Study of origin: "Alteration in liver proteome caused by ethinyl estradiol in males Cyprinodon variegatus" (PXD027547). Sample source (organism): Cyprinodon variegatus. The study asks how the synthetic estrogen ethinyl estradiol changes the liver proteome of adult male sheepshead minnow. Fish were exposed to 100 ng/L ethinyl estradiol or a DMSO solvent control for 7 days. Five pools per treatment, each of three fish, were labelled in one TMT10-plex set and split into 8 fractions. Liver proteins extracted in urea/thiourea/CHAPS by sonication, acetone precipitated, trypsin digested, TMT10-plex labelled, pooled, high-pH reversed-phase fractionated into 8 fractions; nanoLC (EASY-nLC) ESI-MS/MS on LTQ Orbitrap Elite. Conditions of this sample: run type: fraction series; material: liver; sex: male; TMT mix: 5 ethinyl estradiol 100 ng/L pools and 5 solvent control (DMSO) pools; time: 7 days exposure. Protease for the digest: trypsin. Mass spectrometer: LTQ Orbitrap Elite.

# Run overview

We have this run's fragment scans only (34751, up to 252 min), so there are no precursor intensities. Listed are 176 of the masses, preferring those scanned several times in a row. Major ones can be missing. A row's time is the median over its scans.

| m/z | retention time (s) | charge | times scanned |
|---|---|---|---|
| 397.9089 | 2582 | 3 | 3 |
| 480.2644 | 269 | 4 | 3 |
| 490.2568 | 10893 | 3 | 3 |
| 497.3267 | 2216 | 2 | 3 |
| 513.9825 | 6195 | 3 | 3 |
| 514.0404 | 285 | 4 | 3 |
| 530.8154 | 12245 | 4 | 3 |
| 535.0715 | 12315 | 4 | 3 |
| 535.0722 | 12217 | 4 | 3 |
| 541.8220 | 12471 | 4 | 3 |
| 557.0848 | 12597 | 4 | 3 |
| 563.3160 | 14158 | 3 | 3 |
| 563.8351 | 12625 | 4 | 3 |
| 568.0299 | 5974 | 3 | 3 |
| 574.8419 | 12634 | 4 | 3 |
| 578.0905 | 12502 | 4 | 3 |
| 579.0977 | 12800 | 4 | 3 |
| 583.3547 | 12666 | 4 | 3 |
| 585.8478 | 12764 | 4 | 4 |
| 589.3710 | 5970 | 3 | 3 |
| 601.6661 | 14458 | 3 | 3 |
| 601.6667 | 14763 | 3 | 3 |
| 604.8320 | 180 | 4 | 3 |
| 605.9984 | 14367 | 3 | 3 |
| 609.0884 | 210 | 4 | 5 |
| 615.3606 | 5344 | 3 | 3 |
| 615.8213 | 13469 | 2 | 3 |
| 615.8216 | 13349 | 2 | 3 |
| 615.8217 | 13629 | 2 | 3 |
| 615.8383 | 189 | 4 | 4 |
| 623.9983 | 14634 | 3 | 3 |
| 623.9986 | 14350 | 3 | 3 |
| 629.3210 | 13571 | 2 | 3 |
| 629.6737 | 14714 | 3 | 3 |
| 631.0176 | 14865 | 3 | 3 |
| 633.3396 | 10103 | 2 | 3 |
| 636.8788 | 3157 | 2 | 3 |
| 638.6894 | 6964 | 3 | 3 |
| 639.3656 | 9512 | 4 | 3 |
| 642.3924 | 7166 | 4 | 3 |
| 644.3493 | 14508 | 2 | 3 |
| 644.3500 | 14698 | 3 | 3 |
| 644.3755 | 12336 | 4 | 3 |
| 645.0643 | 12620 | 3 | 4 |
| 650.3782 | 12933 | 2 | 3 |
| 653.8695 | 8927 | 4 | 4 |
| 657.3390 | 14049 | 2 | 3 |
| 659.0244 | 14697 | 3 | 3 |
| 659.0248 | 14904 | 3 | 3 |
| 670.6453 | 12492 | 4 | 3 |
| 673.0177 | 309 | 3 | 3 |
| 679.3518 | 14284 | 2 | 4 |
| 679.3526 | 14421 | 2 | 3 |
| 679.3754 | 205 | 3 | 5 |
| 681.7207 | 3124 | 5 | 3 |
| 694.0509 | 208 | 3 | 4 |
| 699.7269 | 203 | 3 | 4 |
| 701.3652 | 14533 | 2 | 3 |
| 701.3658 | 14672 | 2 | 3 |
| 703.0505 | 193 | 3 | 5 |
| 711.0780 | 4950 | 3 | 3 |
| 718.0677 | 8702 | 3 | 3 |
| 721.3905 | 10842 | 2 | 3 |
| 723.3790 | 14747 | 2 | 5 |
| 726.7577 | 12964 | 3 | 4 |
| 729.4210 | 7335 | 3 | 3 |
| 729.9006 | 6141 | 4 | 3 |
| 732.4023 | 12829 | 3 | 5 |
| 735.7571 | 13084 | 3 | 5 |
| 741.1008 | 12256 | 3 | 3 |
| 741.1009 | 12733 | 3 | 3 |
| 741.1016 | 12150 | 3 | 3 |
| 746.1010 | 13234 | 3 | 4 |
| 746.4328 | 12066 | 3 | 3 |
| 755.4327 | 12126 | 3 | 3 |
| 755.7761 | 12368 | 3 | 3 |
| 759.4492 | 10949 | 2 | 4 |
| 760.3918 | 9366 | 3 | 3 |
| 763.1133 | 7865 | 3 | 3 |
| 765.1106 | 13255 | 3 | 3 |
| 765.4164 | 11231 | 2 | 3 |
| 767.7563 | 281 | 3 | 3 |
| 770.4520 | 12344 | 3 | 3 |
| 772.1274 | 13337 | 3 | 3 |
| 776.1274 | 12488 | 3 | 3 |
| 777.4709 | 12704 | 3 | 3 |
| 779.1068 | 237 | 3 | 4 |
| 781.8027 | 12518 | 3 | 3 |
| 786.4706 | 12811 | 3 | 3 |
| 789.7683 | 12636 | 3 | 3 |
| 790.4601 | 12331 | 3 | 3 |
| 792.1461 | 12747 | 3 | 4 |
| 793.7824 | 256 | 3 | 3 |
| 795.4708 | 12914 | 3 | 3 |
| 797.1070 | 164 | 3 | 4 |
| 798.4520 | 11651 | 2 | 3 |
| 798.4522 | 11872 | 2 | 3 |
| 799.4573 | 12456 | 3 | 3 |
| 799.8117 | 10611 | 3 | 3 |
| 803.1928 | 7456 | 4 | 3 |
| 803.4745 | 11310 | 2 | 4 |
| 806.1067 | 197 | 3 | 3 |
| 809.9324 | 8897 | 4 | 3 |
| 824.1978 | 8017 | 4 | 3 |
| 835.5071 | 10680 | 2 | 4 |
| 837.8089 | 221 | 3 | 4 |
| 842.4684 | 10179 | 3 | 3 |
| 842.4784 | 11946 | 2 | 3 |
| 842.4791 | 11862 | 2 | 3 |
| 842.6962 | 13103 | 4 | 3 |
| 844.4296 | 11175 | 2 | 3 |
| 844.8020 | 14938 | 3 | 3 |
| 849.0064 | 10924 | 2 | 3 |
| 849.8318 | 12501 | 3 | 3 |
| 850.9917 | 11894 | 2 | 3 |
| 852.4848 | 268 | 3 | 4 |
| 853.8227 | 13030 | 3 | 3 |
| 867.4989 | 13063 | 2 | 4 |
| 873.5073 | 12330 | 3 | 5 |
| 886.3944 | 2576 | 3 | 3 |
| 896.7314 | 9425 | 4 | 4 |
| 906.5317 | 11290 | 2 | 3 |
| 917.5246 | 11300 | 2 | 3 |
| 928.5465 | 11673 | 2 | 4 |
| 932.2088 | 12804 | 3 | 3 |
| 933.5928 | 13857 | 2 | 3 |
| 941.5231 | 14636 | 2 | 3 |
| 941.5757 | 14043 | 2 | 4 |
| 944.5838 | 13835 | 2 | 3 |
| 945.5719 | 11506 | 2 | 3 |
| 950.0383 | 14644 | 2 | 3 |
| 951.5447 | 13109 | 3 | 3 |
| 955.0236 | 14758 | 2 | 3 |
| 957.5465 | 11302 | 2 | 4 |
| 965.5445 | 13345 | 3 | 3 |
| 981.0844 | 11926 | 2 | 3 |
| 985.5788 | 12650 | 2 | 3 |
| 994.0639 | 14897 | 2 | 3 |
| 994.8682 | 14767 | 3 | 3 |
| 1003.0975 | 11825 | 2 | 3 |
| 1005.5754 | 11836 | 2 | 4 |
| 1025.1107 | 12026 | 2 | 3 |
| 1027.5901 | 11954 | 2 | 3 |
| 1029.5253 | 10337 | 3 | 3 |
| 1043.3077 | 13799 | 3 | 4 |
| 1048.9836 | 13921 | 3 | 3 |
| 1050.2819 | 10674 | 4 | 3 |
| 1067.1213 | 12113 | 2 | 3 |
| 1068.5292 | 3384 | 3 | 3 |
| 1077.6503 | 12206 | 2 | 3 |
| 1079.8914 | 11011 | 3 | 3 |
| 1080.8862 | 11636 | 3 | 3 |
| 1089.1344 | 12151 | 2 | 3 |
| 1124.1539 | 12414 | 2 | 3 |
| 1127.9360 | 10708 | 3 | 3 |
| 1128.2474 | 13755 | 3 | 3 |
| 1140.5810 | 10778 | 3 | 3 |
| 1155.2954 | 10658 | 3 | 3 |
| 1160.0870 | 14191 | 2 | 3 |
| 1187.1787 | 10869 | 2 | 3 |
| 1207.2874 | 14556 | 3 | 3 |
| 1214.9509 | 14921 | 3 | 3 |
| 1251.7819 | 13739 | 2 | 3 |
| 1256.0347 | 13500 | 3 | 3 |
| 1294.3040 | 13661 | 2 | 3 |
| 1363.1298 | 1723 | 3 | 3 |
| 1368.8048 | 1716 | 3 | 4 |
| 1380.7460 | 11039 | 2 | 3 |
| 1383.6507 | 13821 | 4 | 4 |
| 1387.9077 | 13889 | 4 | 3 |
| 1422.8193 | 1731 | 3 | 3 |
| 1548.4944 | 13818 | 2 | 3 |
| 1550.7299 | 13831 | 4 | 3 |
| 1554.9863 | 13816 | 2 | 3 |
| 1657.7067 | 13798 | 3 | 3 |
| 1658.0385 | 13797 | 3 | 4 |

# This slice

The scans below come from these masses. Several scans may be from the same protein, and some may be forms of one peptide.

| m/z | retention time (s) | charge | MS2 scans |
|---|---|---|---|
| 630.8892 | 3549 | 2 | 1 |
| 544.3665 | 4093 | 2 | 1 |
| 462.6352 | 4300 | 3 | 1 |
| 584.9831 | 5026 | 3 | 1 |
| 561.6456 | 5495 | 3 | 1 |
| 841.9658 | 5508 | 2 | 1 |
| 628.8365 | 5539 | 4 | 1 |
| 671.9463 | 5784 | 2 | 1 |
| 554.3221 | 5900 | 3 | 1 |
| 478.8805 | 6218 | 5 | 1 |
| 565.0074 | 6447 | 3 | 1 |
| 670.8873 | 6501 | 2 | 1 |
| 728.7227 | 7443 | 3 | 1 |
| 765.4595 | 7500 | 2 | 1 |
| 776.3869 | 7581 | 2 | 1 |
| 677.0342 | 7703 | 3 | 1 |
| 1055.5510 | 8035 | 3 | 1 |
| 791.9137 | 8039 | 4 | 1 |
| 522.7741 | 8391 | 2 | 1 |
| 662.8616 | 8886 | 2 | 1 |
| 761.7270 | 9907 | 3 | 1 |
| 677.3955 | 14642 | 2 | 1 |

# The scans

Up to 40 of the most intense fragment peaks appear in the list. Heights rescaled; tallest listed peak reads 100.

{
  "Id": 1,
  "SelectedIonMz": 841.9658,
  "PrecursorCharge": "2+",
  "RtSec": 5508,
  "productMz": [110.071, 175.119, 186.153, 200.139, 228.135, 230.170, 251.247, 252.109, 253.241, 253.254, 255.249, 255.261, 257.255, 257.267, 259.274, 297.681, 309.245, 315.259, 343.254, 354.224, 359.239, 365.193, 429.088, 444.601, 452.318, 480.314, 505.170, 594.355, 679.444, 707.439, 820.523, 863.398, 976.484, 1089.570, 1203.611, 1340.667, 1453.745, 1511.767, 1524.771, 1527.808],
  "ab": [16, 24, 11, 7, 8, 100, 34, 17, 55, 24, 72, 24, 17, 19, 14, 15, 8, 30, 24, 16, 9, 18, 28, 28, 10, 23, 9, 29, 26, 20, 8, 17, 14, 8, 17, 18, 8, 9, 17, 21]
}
Plausible peptides: {"[TMT6plex]-LHNIIC[Carbamidomethyl]TNELAR": 0.99}
From: Zgc:64106 (A0A3Q2EBU8)
Assignments: 110.071 immonium H; 175.119 y1; 230.170 tag ion; 315.259 a1; 343.254 b1; 359.239 y3; 365.193 int(HNI); 452.318 a2; 480.314 b2; 505.170 int(C[Carbamidomethyl]TNE); 594.355 b3; 679.444 a4; 707.439 b4; 820.523 b5; 863.398 y7; 976.484 y8; 1089.570 y9; 1203.611 y10; 1340.667 y11

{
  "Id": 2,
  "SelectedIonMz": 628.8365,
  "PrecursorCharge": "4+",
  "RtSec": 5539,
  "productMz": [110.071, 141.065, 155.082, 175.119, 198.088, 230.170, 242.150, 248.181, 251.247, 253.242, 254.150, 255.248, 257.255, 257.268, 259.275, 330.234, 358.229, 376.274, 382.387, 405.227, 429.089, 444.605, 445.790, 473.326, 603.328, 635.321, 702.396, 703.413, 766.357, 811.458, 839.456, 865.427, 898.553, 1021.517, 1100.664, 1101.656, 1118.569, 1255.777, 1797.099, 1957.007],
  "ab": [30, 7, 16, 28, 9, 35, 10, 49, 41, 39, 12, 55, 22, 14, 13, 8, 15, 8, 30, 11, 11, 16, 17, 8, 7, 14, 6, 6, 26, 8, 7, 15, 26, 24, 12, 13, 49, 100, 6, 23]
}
Plausible peptides: {"[TMT6plex]-LQGTGVTANSVHPGVVMTEVMR": 0.90}
From: Zgc:64106 (A0A3Q2EBU8)
Assignments: 110.071 immonium H; 175.119 y1; 230.170 tag ion; 254.150 int(PGV); 405.227 y3; 635.321 y5; 766.357 y6; 865.427 y7; 1021.517 y9; 1118.569 y10

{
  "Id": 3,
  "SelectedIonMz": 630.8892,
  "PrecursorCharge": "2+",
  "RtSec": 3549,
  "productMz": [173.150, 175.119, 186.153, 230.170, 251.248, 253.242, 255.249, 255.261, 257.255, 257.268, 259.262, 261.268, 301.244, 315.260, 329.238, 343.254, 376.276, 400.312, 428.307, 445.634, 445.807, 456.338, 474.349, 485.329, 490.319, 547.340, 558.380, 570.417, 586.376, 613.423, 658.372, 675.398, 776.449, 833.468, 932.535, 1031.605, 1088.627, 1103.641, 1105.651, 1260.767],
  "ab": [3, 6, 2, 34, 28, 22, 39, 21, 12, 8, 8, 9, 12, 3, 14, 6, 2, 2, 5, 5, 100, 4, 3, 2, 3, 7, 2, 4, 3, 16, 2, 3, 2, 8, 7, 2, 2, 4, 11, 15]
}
Plausible peptides: {"[TMT6plex]-VVGTQGGGK[TMT6plex]": 0.99}
From: Tripeptidyl-peptidase 1 (A0A3Q2CT23)
Assignments: 230.170 tag ion; 301.244 a1; 329.238 b1; 376.276 y1; 400.312 a2; 428.307 b2; 485.329 b3; 490.319 y3; 547.340 y4; 558.380 a4; 586.376 b4; 658.372 y5-NH3; 675.398 y5; 776.449 y6; 833.468 y7; 932.535 y8; 1260.767 precursor

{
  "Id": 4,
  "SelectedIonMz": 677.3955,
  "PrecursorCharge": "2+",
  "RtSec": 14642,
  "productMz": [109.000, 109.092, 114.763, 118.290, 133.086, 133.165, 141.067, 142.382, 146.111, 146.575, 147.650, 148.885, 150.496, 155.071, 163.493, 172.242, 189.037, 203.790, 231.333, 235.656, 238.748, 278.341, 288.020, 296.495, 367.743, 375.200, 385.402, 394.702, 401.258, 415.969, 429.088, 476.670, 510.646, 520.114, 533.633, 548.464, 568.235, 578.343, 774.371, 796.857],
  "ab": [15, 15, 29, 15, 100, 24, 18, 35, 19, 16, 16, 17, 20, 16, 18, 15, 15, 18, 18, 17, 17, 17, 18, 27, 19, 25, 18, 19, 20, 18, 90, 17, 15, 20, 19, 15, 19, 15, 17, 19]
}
Plausible peptides: unassigned

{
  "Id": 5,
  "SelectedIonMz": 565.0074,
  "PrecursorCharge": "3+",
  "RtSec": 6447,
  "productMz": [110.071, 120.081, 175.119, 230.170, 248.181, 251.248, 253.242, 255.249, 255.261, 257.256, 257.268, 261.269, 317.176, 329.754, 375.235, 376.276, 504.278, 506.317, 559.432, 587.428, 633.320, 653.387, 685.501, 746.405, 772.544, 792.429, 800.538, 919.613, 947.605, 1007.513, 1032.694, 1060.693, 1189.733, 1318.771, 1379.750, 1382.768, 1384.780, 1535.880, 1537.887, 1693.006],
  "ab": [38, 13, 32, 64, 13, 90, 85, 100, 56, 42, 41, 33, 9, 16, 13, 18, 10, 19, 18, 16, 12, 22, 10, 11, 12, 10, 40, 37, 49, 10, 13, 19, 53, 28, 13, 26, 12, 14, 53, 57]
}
Plausible peptides: {"[TMT6plex]-K[TMT6plex]VNFLEESLR": 0.99}
From: Motile sperm domain containing 2 (A0A3Q2EAX3)
Assignments: 120.081 immonium F; 175.119 y1; 230.170 tag ion; 375.235 y3; 504.278 y4; 559.432 a1; 587.428 b1; 633.320 y5; 746.405 y6; 772.544 a3; 800.538 b3; 919.613 a4; 947.605 b4; 1007.513 y8; 1032.694 a5; 1060.693 b5; 1189.733 b6; 1318.771 b7; 1693.006 precursor

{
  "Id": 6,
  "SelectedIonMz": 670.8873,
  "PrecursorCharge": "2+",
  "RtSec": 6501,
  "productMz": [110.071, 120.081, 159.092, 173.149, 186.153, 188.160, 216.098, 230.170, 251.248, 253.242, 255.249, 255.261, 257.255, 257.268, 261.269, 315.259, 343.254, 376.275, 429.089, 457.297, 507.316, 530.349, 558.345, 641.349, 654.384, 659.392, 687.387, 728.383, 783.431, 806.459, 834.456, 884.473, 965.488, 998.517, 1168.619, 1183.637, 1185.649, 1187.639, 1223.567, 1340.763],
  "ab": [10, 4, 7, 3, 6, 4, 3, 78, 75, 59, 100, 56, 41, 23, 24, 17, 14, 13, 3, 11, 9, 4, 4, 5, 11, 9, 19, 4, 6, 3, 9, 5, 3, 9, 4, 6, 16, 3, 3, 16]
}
Plausible peptides: {"[TMT6plex]-INTEFMK[TMT6plex]": 0.99}
From: Tripeptidyl-peptidase 1 (A0A3Q2CT23)
Assignments: 120.081 immonium F; 230.170 tag ion; 315.259 a1; 343.254 b1; 376.275 y1; 457.297 b2; 507.316 y2; 530.349 a3; 558.345 b3; 654.384 y3; 659.392 a4; 687.387 b4; 783.431 y4; 806.459 a5; 834.456 b5; 884.473 y5; 965.488 b6; 998.517 y6; 1340.763 precursor

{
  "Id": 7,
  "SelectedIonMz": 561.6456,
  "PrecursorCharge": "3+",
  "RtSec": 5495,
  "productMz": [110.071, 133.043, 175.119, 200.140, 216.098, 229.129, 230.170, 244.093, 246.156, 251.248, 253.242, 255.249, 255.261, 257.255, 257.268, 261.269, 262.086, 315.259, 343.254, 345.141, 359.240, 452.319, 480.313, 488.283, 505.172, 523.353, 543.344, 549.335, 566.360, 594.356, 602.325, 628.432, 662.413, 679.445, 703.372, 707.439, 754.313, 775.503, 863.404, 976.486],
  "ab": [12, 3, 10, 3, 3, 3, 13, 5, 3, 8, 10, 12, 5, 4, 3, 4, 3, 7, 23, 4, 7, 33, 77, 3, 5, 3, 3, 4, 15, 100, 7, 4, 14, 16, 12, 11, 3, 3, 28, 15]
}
The same neutral mass as scan 1, in a different charge state and at about the same time. The peaks in common include that scan's b1, b2, b3, b4, y1, y3, y7 and y8.
Plausible peptides: {"[TMT6plex]-LHNIIC[Carbamidomethyl]TNELAR": 0.99}
From: Zgc:64106 (A0A3Q2EBU8)
Assignments: 110.071 immonium H; 133.043 immonium C(cam); 175.119 y1; 216.098 int(TN); 229.129 y2-NH3; 230.170 tag ion; 244.093 int(NE); 246.156 y2; 262.086 int(C[Carbamidomethyl]T); 315.259 a1; 343.254 b1; 345.141 int(TNE); 359.240 y3; 452.319 a2; 480.313 b2; 488.283 y4; 505.172 int(C[Carbamidomethyl]TNE); 566.360 a3; 594.356 b3; 602.325 y5; 679.445 a4; 703.372 y6; 707.439 b4; 863.404 y7; 976.486 y8

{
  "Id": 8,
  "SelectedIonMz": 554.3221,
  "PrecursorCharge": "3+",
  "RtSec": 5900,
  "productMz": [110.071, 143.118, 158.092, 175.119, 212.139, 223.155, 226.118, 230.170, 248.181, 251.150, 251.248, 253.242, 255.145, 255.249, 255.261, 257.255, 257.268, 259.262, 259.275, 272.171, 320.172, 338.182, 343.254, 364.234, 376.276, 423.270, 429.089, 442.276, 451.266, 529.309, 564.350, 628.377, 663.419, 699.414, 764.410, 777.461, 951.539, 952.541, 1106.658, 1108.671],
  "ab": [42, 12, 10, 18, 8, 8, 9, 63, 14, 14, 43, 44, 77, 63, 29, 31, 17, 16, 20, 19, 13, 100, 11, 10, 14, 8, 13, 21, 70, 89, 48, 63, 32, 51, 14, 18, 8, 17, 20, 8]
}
Plausible peptides: {"SLHILVNNAAVSGLPR": 0.99}
From: Zgc:64106 (A0A3Q2EBU8)
Assignments: 110.071 immonium H; 158.092 y1-NH3; 175.119 y1; 223.155 int(LH-CO); 251.150 int(LH); 255.145 y2-NH3; 272.171 y2; 320.172 b3-H2O; 338.182 b3; 364.234 int(LHI); 423.270 a4; 442.276 y4; 451.266 b4; 529.309 y5; 564.350 b5; 628.377 y6; 663.419 b6; 699.414 y7; 777.461 b7

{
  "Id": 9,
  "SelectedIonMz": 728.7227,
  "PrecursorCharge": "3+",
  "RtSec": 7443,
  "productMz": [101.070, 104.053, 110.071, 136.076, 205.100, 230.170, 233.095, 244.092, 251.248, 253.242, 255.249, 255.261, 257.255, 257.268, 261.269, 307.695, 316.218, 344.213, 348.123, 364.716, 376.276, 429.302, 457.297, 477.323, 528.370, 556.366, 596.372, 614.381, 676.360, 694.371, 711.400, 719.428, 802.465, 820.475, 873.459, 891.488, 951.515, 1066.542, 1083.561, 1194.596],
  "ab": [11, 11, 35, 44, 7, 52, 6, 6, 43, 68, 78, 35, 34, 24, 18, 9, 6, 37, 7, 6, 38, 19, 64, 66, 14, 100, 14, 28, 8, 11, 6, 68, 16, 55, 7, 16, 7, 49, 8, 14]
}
Plausible peptides: {"[TMT6plex]-NLVYTMDQVYNHTK[TMT6plex]": 0.99}
From: Zgc:64106 (A0A3Q2EBU8)
Assignments: 101.070 immonium Q; 104.053 immonium M; 110.071 immonium H; 136.076 immonium Y; 205.100 int(TM-CO); 230.170 tag ion; 233.095 int(TM); 244.092 int(DQ); 307.695 y3(2+); 316.218 a1; 344.213 b1; 348.123 int(TMD); 364.716 y4(2+); 376.276 y1; 429.302 a2; 457.297 b2; 477.323 y2; 528.370 a3; 556.366 b3; 596.372 y3-H2O; 614.381 y3; 711.400 y4-NH3; 719.428 b4; 802.465 b5-H2O; 820.475 b5; 891.488 y5; 951.515 b6; 1066.542 b7; 1194.596 b8

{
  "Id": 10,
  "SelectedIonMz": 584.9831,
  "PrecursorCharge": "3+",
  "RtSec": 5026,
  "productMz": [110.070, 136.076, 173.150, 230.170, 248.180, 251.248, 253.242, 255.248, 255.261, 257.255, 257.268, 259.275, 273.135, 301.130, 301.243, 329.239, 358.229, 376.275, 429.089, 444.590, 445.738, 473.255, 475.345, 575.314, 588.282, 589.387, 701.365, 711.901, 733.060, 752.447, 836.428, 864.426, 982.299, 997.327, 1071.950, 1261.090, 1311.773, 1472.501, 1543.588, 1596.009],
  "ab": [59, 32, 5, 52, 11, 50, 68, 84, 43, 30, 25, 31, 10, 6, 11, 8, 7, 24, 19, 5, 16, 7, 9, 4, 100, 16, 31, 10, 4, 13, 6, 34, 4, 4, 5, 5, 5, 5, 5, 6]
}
Plausible peptides: {"[TMT6plex]-QDDIYHYNVK[TMT6plex]": 0.99}
From: Hemopexin a (A0A3Q2DKT4)
Assignments: 110.070 immonium H; 136.076 immonium Y; 230.170 tag ion; 358.229 b1; 376.275 y1; 473.255 b2; 475.345 y2; 588.282 b3; 589.387 y3; 701.365 b4; 752.447 y4; 864.426 b5

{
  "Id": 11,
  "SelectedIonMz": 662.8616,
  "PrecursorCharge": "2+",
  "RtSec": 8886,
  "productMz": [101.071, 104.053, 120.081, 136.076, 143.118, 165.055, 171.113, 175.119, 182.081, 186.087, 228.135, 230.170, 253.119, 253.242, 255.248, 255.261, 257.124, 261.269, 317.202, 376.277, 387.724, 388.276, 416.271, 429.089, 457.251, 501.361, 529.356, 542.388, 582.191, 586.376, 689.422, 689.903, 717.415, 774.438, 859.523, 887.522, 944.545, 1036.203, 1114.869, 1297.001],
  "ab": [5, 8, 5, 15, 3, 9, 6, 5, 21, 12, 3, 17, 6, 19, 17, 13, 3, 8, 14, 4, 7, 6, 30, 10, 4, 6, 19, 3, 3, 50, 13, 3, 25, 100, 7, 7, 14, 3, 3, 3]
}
Plausible peptides: {"[TMT6plex]-SVIGMGIGAGAY": 0.99}
From: N-myc downstream regulated 1a (A0A3Q2E1Z3)
Assignments: 104.053 immonium M; 136.076 immonium Y; 143.118 int(IG-CO); 171.113 int(IG); 182.081 y1; 186.087 int(GAG); 228.135 int(GIG); 230.170 tag ion; 253.119 y2; 257.124 int(GAGA); 317.202 b1; 388.276 a2; 416.271 b2; 501.361 a3; 529.356 b3; 586.376 b4; 689.422 a5; 717.415 b5; 774.438 b6; 859.523 a7; 887.522 b7; 944.545 b8

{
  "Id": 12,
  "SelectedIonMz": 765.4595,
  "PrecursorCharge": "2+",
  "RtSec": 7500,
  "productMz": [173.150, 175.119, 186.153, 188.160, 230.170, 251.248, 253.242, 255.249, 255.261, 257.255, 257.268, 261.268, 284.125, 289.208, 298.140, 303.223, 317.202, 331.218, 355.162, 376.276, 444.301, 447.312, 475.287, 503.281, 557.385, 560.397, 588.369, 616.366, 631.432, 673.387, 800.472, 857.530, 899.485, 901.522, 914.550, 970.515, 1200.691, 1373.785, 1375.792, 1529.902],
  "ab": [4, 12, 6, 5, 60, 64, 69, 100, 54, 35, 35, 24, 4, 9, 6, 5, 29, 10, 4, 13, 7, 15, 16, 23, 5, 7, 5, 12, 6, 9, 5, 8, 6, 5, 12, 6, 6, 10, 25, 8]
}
Plausible peptides: {"[TMT6plex]-SWLGPEAIAK[TMT6plex]": 0.99}
From: Motile sperm domain containing 2 (A0A3Q2EAX3)
Assignments: 230.170 tag ion; 284.125 int(GPE); 289.208 a1; 298.140 int(PEA); 317.202 b1; 355.162 int(GPEA); 376.276 y1; 447.312 y2; 475.287 a2; 503.281 b2; 560.397 y3; 588.369 a3; 616.366 b3; 631.432 y4; 673.387 b4; 857.530 y6; 899.485 b6; 914.550 y7; 970.515 b7; 1529.902 precursor

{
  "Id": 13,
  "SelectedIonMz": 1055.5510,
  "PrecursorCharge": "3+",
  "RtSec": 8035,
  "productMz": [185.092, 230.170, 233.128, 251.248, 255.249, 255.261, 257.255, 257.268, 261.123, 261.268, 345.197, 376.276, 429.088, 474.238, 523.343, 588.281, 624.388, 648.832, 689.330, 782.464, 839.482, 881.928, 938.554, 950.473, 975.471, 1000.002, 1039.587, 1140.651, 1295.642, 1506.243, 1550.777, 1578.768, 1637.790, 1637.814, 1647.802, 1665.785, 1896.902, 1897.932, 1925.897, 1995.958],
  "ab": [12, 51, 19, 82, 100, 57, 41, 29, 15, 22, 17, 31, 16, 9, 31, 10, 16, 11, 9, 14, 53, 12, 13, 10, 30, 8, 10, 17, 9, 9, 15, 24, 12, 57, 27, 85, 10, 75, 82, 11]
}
Plausible peptides: {"[TMT6plex]-DENTFRPSFPASSPYVTTVGGTTFK[TMT6plex]": 0.99}
From: Tripeptidyl-peptidase 1 (A0A3Q2CT23)
Assignments: 185.092 int(PS); 230.170 tag ion; 233.128 int(PY-CO); 261.123 int(PY); 345.197 b1; 376.276 y1; 474.238 b2; 523.343 y2; 588.281 b3; 624.388 y3; 689.330 b4; 782.464 y5; 839.482 y6; 881.928 b14(2+); 938.554 y7; 975.471 b6-NH3; 1039.587 y8; 1140.651 y9; 1550.777 a12; 1578.768 b12; 1637.814 a13; 1647.802 b13-H2O; 1665.785 b13; 1897.932 a15; 1925.897 b15

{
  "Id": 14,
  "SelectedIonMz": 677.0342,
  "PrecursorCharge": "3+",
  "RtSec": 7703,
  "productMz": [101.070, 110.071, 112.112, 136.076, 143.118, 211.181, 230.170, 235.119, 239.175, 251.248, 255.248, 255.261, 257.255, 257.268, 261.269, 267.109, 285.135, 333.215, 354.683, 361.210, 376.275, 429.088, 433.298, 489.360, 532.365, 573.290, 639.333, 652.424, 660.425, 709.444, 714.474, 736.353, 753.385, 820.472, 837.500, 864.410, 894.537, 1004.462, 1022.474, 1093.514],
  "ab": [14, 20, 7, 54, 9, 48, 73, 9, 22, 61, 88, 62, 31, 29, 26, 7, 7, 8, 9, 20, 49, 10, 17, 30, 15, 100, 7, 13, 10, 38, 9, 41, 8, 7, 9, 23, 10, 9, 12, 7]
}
Plausible peptides: {"[TMT6plex]-MPDYQASAVQGYLK[TMT6plex]": 0.99}
From: Tripeptidyl-peptidase 1 (A0A3Q2CT23)
Assignments: 101.070 immonium Q; 136.076 immonium Y; 230.170 tag ion; 333.215 a1; 361.210 b1; 376.275 y1; 489.360 y2; 573.290 b3; 652.424 y3; 709.444 y4; 736.353 b4; 820.472 y5-NH3; 837.500 y5; 864.410 b5; 1004.462 b7-H2O; 1022.474 b7; 1093.514 b8

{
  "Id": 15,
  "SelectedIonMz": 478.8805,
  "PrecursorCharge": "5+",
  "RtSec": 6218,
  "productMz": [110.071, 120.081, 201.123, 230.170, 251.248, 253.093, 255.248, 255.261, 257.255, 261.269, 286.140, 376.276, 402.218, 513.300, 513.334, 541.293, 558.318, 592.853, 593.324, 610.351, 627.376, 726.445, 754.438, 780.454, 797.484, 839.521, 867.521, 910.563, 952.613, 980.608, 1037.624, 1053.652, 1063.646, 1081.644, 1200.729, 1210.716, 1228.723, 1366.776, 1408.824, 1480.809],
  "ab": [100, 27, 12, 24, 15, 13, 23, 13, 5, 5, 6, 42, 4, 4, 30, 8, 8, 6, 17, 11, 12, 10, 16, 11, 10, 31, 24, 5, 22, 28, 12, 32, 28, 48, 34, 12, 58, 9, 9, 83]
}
Plausible peptides: {"[TMT6plex]-GDRPVILTFHDIGLNHK[TMT6plex]": 0.99}
From: N-myc downstream regulated 1a (A0A3Q2E1Z3)
Assignments: 110.071 immonium H; 120.081 immonium F; 230.170 tag ion; 253.093 int(HD); 286.140 int(DIG); 376.276 y1; 402.218 b2; 513.300 y7(2+); 513.334 y2; 541.293 b3-NH3; 558.318 b3; 610.351 y3-NH3; 627.376 y3; 726.445 a5; 754.438 b5; 780.454 y5-NH3; 797.484 y5; 867.521 b6; 910.563 y6; 952.613 a7; 980.608 b7; 1063.646 b8-H2O; 1200.729 a9; 1210.716 b9-H2O; 1228.723 b9; 1480.809 b11

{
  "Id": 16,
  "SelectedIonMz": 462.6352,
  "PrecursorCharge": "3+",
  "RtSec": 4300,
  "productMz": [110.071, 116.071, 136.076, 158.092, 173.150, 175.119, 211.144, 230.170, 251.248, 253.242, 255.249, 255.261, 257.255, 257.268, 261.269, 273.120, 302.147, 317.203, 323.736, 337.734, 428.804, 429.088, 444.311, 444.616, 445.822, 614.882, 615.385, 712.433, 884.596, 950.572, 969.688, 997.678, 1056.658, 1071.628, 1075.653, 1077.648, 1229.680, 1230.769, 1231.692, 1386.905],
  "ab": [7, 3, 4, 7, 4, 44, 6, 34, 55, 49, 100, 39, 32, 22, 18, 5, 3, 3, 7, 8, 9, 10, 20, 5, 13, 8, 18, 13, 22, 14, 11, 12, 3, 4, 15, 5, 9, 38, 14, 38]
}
Plausible peptides: {"[TMT6plex]-SK[TMT6plex]PLLVDR": 0.99}
From: N-myc downstream regulated 1a (A0A3Q2E1Z3)
Assignments: 158.092 y1-NH3; 175.119 y1; 230.170 tag ion; 273.120 y2-NH3; 317.203 b1; 337.734 b2(2+); 615.385 y5; 712.433 y6; 884.596 b4; 969.688 a5; 997.678 b5

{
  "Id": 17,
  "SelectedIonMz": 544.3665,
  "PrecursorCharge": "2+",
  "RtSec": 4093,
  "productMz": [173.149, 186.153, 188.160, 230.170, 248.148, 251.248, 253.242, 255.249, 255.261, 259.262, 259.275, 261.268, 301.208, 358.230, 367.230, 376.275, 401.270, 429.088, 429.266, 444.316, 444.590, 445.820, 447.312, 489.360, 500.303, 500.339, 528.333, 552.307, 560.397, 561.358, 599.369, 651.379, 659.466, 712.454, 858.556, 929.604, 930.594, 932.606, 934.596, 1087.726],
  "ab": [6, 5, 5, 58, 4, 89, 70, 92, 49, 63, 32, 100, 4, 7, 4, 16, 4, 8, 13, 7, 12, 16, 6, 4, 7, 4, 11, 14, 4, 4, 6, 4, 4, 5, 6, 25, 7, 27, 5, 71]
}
Plausible peptides: {"[TMT6plex]-GLAGALK[TMT6plex]": 0.90}
From: [histone H3]-trimethyl-L-lysine(27) demethylase (A0A3Q2DCX8)
Assignments: 230.170 tag ion; 376.275 y1; 401.270 y6(2+); 489.360 y2; 500.339 a4; 528.333 b4; 560.397 y3; 599.369 b5; 712.454 b6; 1087.726 precursor

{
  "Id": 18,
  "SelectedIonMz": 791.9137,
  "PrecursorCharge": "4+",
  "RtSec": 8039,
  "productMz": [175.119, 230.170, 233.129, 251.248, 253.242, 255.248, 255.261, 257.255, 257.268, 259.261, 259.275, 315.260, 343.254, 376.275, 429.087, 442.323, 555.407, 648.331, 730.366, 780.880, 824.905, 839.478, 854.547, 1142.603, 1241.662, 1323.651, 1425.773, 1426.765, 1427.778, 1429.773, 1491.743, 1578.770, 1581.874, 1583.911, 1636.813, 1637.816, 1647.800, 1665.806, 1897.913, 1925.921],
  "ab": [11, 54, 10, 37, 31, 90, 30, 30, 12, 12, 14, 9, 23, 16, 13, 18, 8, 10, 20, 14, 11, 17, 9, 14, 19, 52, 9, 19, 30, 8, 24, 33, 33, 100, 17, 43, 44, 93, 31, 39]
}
The same neutral mass as scan 13, in a different charge state and at about the same time. Recurring here: that scan's b12, b13, b15, y1 and y6.
Plausible peptides: {"[TMT6plex]-DENTFRPSFPASSPYVTTVGGTTFK[TMT6plex]": 0.90}
From: Tripeptidyl-peptidase 1 (A0A3Q2CT23)
Assignments: 230.170 tag ion; 376.275 y1; 780.880 b12-H2O(2+); 839.478 y6; 1323.651 b9; 1491.743 b11; 1578.770 b12; 1637.816 a13; 1647.800 b13-H2O; 1665.806 b13; 1925.921 b15

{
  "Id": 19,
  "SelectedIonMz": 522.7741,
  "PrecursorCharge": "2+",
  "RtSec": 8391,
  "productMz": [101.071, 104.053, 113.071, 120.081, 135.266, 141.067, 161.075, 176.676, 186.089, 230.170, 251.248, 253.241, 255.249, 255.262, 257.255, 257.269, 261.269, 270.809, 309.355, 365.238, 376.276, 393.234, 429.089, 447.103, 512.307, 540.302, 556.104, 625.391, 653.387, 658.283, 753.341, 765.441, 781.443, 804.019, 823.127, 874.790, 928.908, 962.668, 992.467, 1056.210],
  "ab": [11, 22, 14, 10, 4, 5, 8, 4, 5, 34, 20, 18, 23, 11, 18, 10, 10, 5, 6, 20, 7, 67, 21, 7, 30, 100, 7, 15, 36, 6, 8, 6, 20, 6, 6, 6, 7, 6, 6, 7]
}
Plausible peptides: {"[TMT6plex]-YFIQGMG": 0.80}
From: N-myc downstream regulated 1a (A0A3Q2E1Z3), if the peptide is right
Assignments: 101.071 immonium Q; 104.053 immonium M; 120.081 immonium F; 186.089 int(QG); 230.170 tag ion; 365.238 a1; 393.234 b1; 512.307 a2; 540.302 b2; 625.391 a3; 653.387 b3; 781.443 b4

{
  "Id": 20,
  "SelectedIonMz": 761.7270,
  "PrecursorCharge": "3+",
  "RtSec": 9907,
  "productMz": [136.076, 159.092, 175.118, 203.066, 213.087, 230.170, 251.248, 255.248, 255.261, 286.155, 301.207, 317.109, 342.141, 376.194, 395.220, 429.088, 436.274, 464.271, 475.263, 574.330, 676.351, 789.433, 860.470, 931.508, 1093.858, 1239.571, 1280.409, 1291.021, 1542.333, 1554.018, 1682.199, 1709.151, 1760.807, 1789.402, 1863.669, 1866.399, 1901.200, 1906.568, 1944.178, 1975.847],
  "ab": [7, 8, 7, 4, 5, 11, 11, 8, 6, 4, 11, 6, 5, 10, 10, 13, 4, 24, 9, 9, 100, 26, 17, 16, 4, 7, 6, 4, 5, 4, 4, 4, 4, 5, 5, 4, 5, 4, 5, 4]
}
Plausible peptides: {"[TMT6plex]-AYPDIAALSDNYWVVSNR": 0.99}
From: Tripeptidyl-peptidase 1 (A0A3Q2CT23)
Assignments: 136.076 immonium Y; 159.092 immonium W; 175.118 y1; 203.066 int(SD); 213.087 int(PD); 230.170 tag ion; 286.155 int(WV); 301.207 b1; 317.109 int(SDN); 376.194 y3; 436.274 a2; 464.271 b2; 475.263 y4; 574.330 y5; 676.351 b4; 789.433 b5; 860.470 b6; 931.508 b7; 1239.571 y10

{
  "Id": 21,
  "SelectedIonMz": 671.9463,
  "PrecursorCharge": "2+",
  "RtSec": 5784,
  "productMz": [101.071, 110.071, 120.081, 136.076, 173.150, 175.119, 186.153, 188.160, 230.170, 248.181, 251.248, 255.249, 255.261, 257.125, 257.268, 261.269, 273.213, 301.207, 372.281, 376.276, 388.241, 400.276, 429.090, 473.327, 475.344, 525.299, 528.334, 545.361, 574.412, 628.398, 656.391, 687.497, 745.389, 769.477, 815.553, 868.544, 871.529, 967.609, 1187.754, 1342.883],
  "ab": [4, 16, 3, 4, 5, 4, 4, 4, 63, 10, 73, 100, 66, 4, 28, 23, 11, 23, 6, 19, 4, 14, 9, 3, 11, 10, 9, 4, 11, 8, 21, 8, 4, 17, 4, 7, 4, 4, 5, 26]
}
Plausible peptides: {"[TMT6plex]-AVQQLVVK[TMT6plex]": 0.99}
From: N-myc downstream regulated 1a (A0A3Q2E1Z3)
Assignments: 101.071 immonium Q; 230.170 tag ion; 273.213 a1; 301.207 b1; 372.281 a2; 376.276 y1; 400.276 b2; 475.344 y2; 528.334 b3; 574.412 y3; 628.398 a4; 656.391 b4; 687.497 y4; 769.477 b5; 815.553 y5; 868.544 b6; 967.609 b7; 1342.883 precursor

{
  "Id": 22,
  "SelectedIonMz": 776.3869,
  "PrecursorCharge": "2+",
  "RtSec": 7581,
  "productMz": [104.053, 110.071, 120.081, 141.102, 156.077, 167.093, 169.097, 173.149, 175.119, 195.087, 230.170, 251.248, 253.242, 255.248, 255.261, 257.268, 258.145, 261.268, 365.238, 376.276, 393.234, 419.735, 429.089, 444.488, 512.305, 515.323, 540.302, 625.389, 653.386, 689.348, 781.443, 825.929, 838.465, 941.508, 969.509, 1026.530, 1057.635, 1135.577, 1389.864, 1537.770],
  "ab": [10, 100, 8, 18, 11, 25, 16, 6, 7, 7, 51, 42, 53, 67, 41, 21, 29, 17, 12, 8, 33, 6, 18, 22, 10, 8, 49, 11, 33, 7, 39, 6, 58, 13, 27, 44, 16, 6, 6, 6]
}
Plausible peptides: {"[TMT6plex]-YFIQGMGHMPAA": 0.99}
From: N-myc downstream regulated 1a (A0A3Q2E1Z3)
Assignments: 104.053 immonium M; 110.071 immonium H; 120.081 immonium F; 141.102 int(PA-CO); 167.093 int(GH-CO); 169.097 int(PA); 195.087 int(GH); 230.170 tag ion; 258.145 y3; 365.238 a1; 393.234 b1; 512.305 a2; 540.302 b2; 625.389 a3; 653.386 b3; 781.443 b4; 838.465 b5; 941.508 a6; 969.509 b6; 1026.530 b7

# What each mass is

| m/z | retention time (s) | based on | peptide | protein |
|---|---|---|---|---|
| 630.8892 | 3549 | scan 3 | [TMT6plex]-VVGTQGGGK[TMT6plex] | Tripeptidyl-peptidase 1 (A0A3Q2CT23) |
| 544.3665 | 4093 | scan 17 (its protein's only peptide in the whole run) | [TMT6plex]-GLAGALK[TMT6plex] | [histone H3]-trimethyl-L-lysine(27) demethylase (A0A3Q2DCX8) (rests on one peptide) |
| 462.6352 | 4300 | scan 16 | [TMT6plex]-SK[TMT6plex]PLLVDR | N-myc downstream regulated 1a (A0A3Q2E1Z3) |
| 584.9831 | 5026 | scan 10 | [TMT6plex]-QDDIYHYNVK[TMT6plex] | Hemopexin a (A0A3Q2DKT4) |
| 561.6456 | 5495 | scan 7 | [TMT6plex]-LHNIIC[Carbamidomethyl]TNELAR | Zgc:64106 (A0A3Q2EBU8) |
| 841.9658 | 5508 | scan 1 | [TMT6plex]-LHNIIC[Carbamidomethyl]TNELAR | Zgc:64106 (A0A3Q2EBU8) |
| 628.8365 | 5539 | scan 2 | [TMT6plex]-LQGTGVTANSVHPGVVMTEVMR | Zgc:64106 (A0A3Q2EBU8) |
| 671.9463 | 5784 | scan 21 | [TMT6plex]-AVQQLVVK[TMT6plex] | N-myc downstream regulated 1a (A0A3Q2E1Z3) |
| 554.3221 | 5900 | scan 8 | SLHILVNNAAVSGLPR | Zgc:64106 (A0A3Q2EBU8) |
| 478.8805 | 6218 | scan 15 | [TMT6plex]-GDRPVILTFHDIGLNHK[TMT6plex] | N-myc downstream regulated 1a (A0A3Q2E1Z3) |
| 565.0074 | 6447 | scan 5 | [TMT6plex]-K[TMT6plex]VNFLEESLR | Motile sperm domain containing 2 (A0A3Q2EAX3) |
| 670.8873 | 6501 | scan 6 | [TMT6plex]-INTEFMK[TMT6plex] | Tripeptidyl-peptidase 1 (A0A3Q2CT23) |
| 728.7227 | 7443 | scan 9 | [TMT6plex]-NLVYTMDQVYNHTK[TMT6plex] | Zgc:64106 (A0A3Q2EBU8) |
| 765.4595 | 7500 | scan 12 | [TMT6plex]-SWLGPEAIAK[TMT6plex] | Motile sperm domain containing 2 (A0A3Q2EAX3) |
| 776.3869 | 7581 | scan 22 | [TMT6plex]-YFIQGMGHMPAA | N-myc downstream regulated 1a (A0A3Q2E1Z3) |
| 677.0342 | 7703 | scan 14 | [TMT6plex]-MPDYQASAVQGYLK[TMT6plex] | Tripeptidyl-peptidase 1 (A0A3Q2CT23) |
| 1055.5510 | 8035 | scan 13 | [TMT6plex]-DENTFRPSFPASSPYVTTVGGTTFK[TMT6plex] | Tripeptidyl-peptidase 1 (A0A3Q2CT23) |
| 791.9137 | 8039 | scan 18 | [TMT6plex]-DENTFRPSFPASSPYVTTVGGTTFK[TMT6plex] | Tripeptidyl-peptidase 1 (A0A3Q2CT23) |
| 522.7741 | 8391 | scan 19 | [TMT6plex]-YFIQGMG (uncertain) | N-myc downstream regulated 1a (A0A3Q2E1Z3), if the peptide is right |
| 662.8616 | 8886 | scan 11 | [TMT6plex]-SVIGMGIGAGAY | N-myc downstream regulated 1a (A0A3Q2E1Z3) |
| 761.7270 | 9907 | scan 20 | [TMT6plex]-AYPDIAALSDNYWVVSNR | Tripeptidyl-peptidase 1 (A0A3Q2CT23) |
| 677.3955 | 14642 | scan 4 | unknown | - |

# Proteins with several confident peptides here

- Scans 1, 2, 7, 8 and 9: 4 peptides of Zgc:64106 (A0A3Q2EBU8). These scans cover residues 121-136, 195-220 and 222-243 of its 321 residues.
- Scans 3, 6, 13, 14, 18 and 20: 5 peptides of Tripeptidyl-peptidase 1 (A0A3Q2CT23). These scans cover residues 254-262, 334-340, 365-389, 413-426 and 444-461 of its 559 residues.
- Scans 5 and 12: 2 peptides of Motile sperm domain containing 2 (A0A3Q2EAX3). These scans cover residues 204-213 and 296-305 of its 523 residues.
- Scans 11, 15, 16, 21 and 22: 5 peptides of N-myc downstream regulated 1a (A0A3Q2E1Z3). These scans cover residues 8-15, 23-30, 51-67, 130-141 and 304-315 of its 388 residues. Scan 19 may belong here too.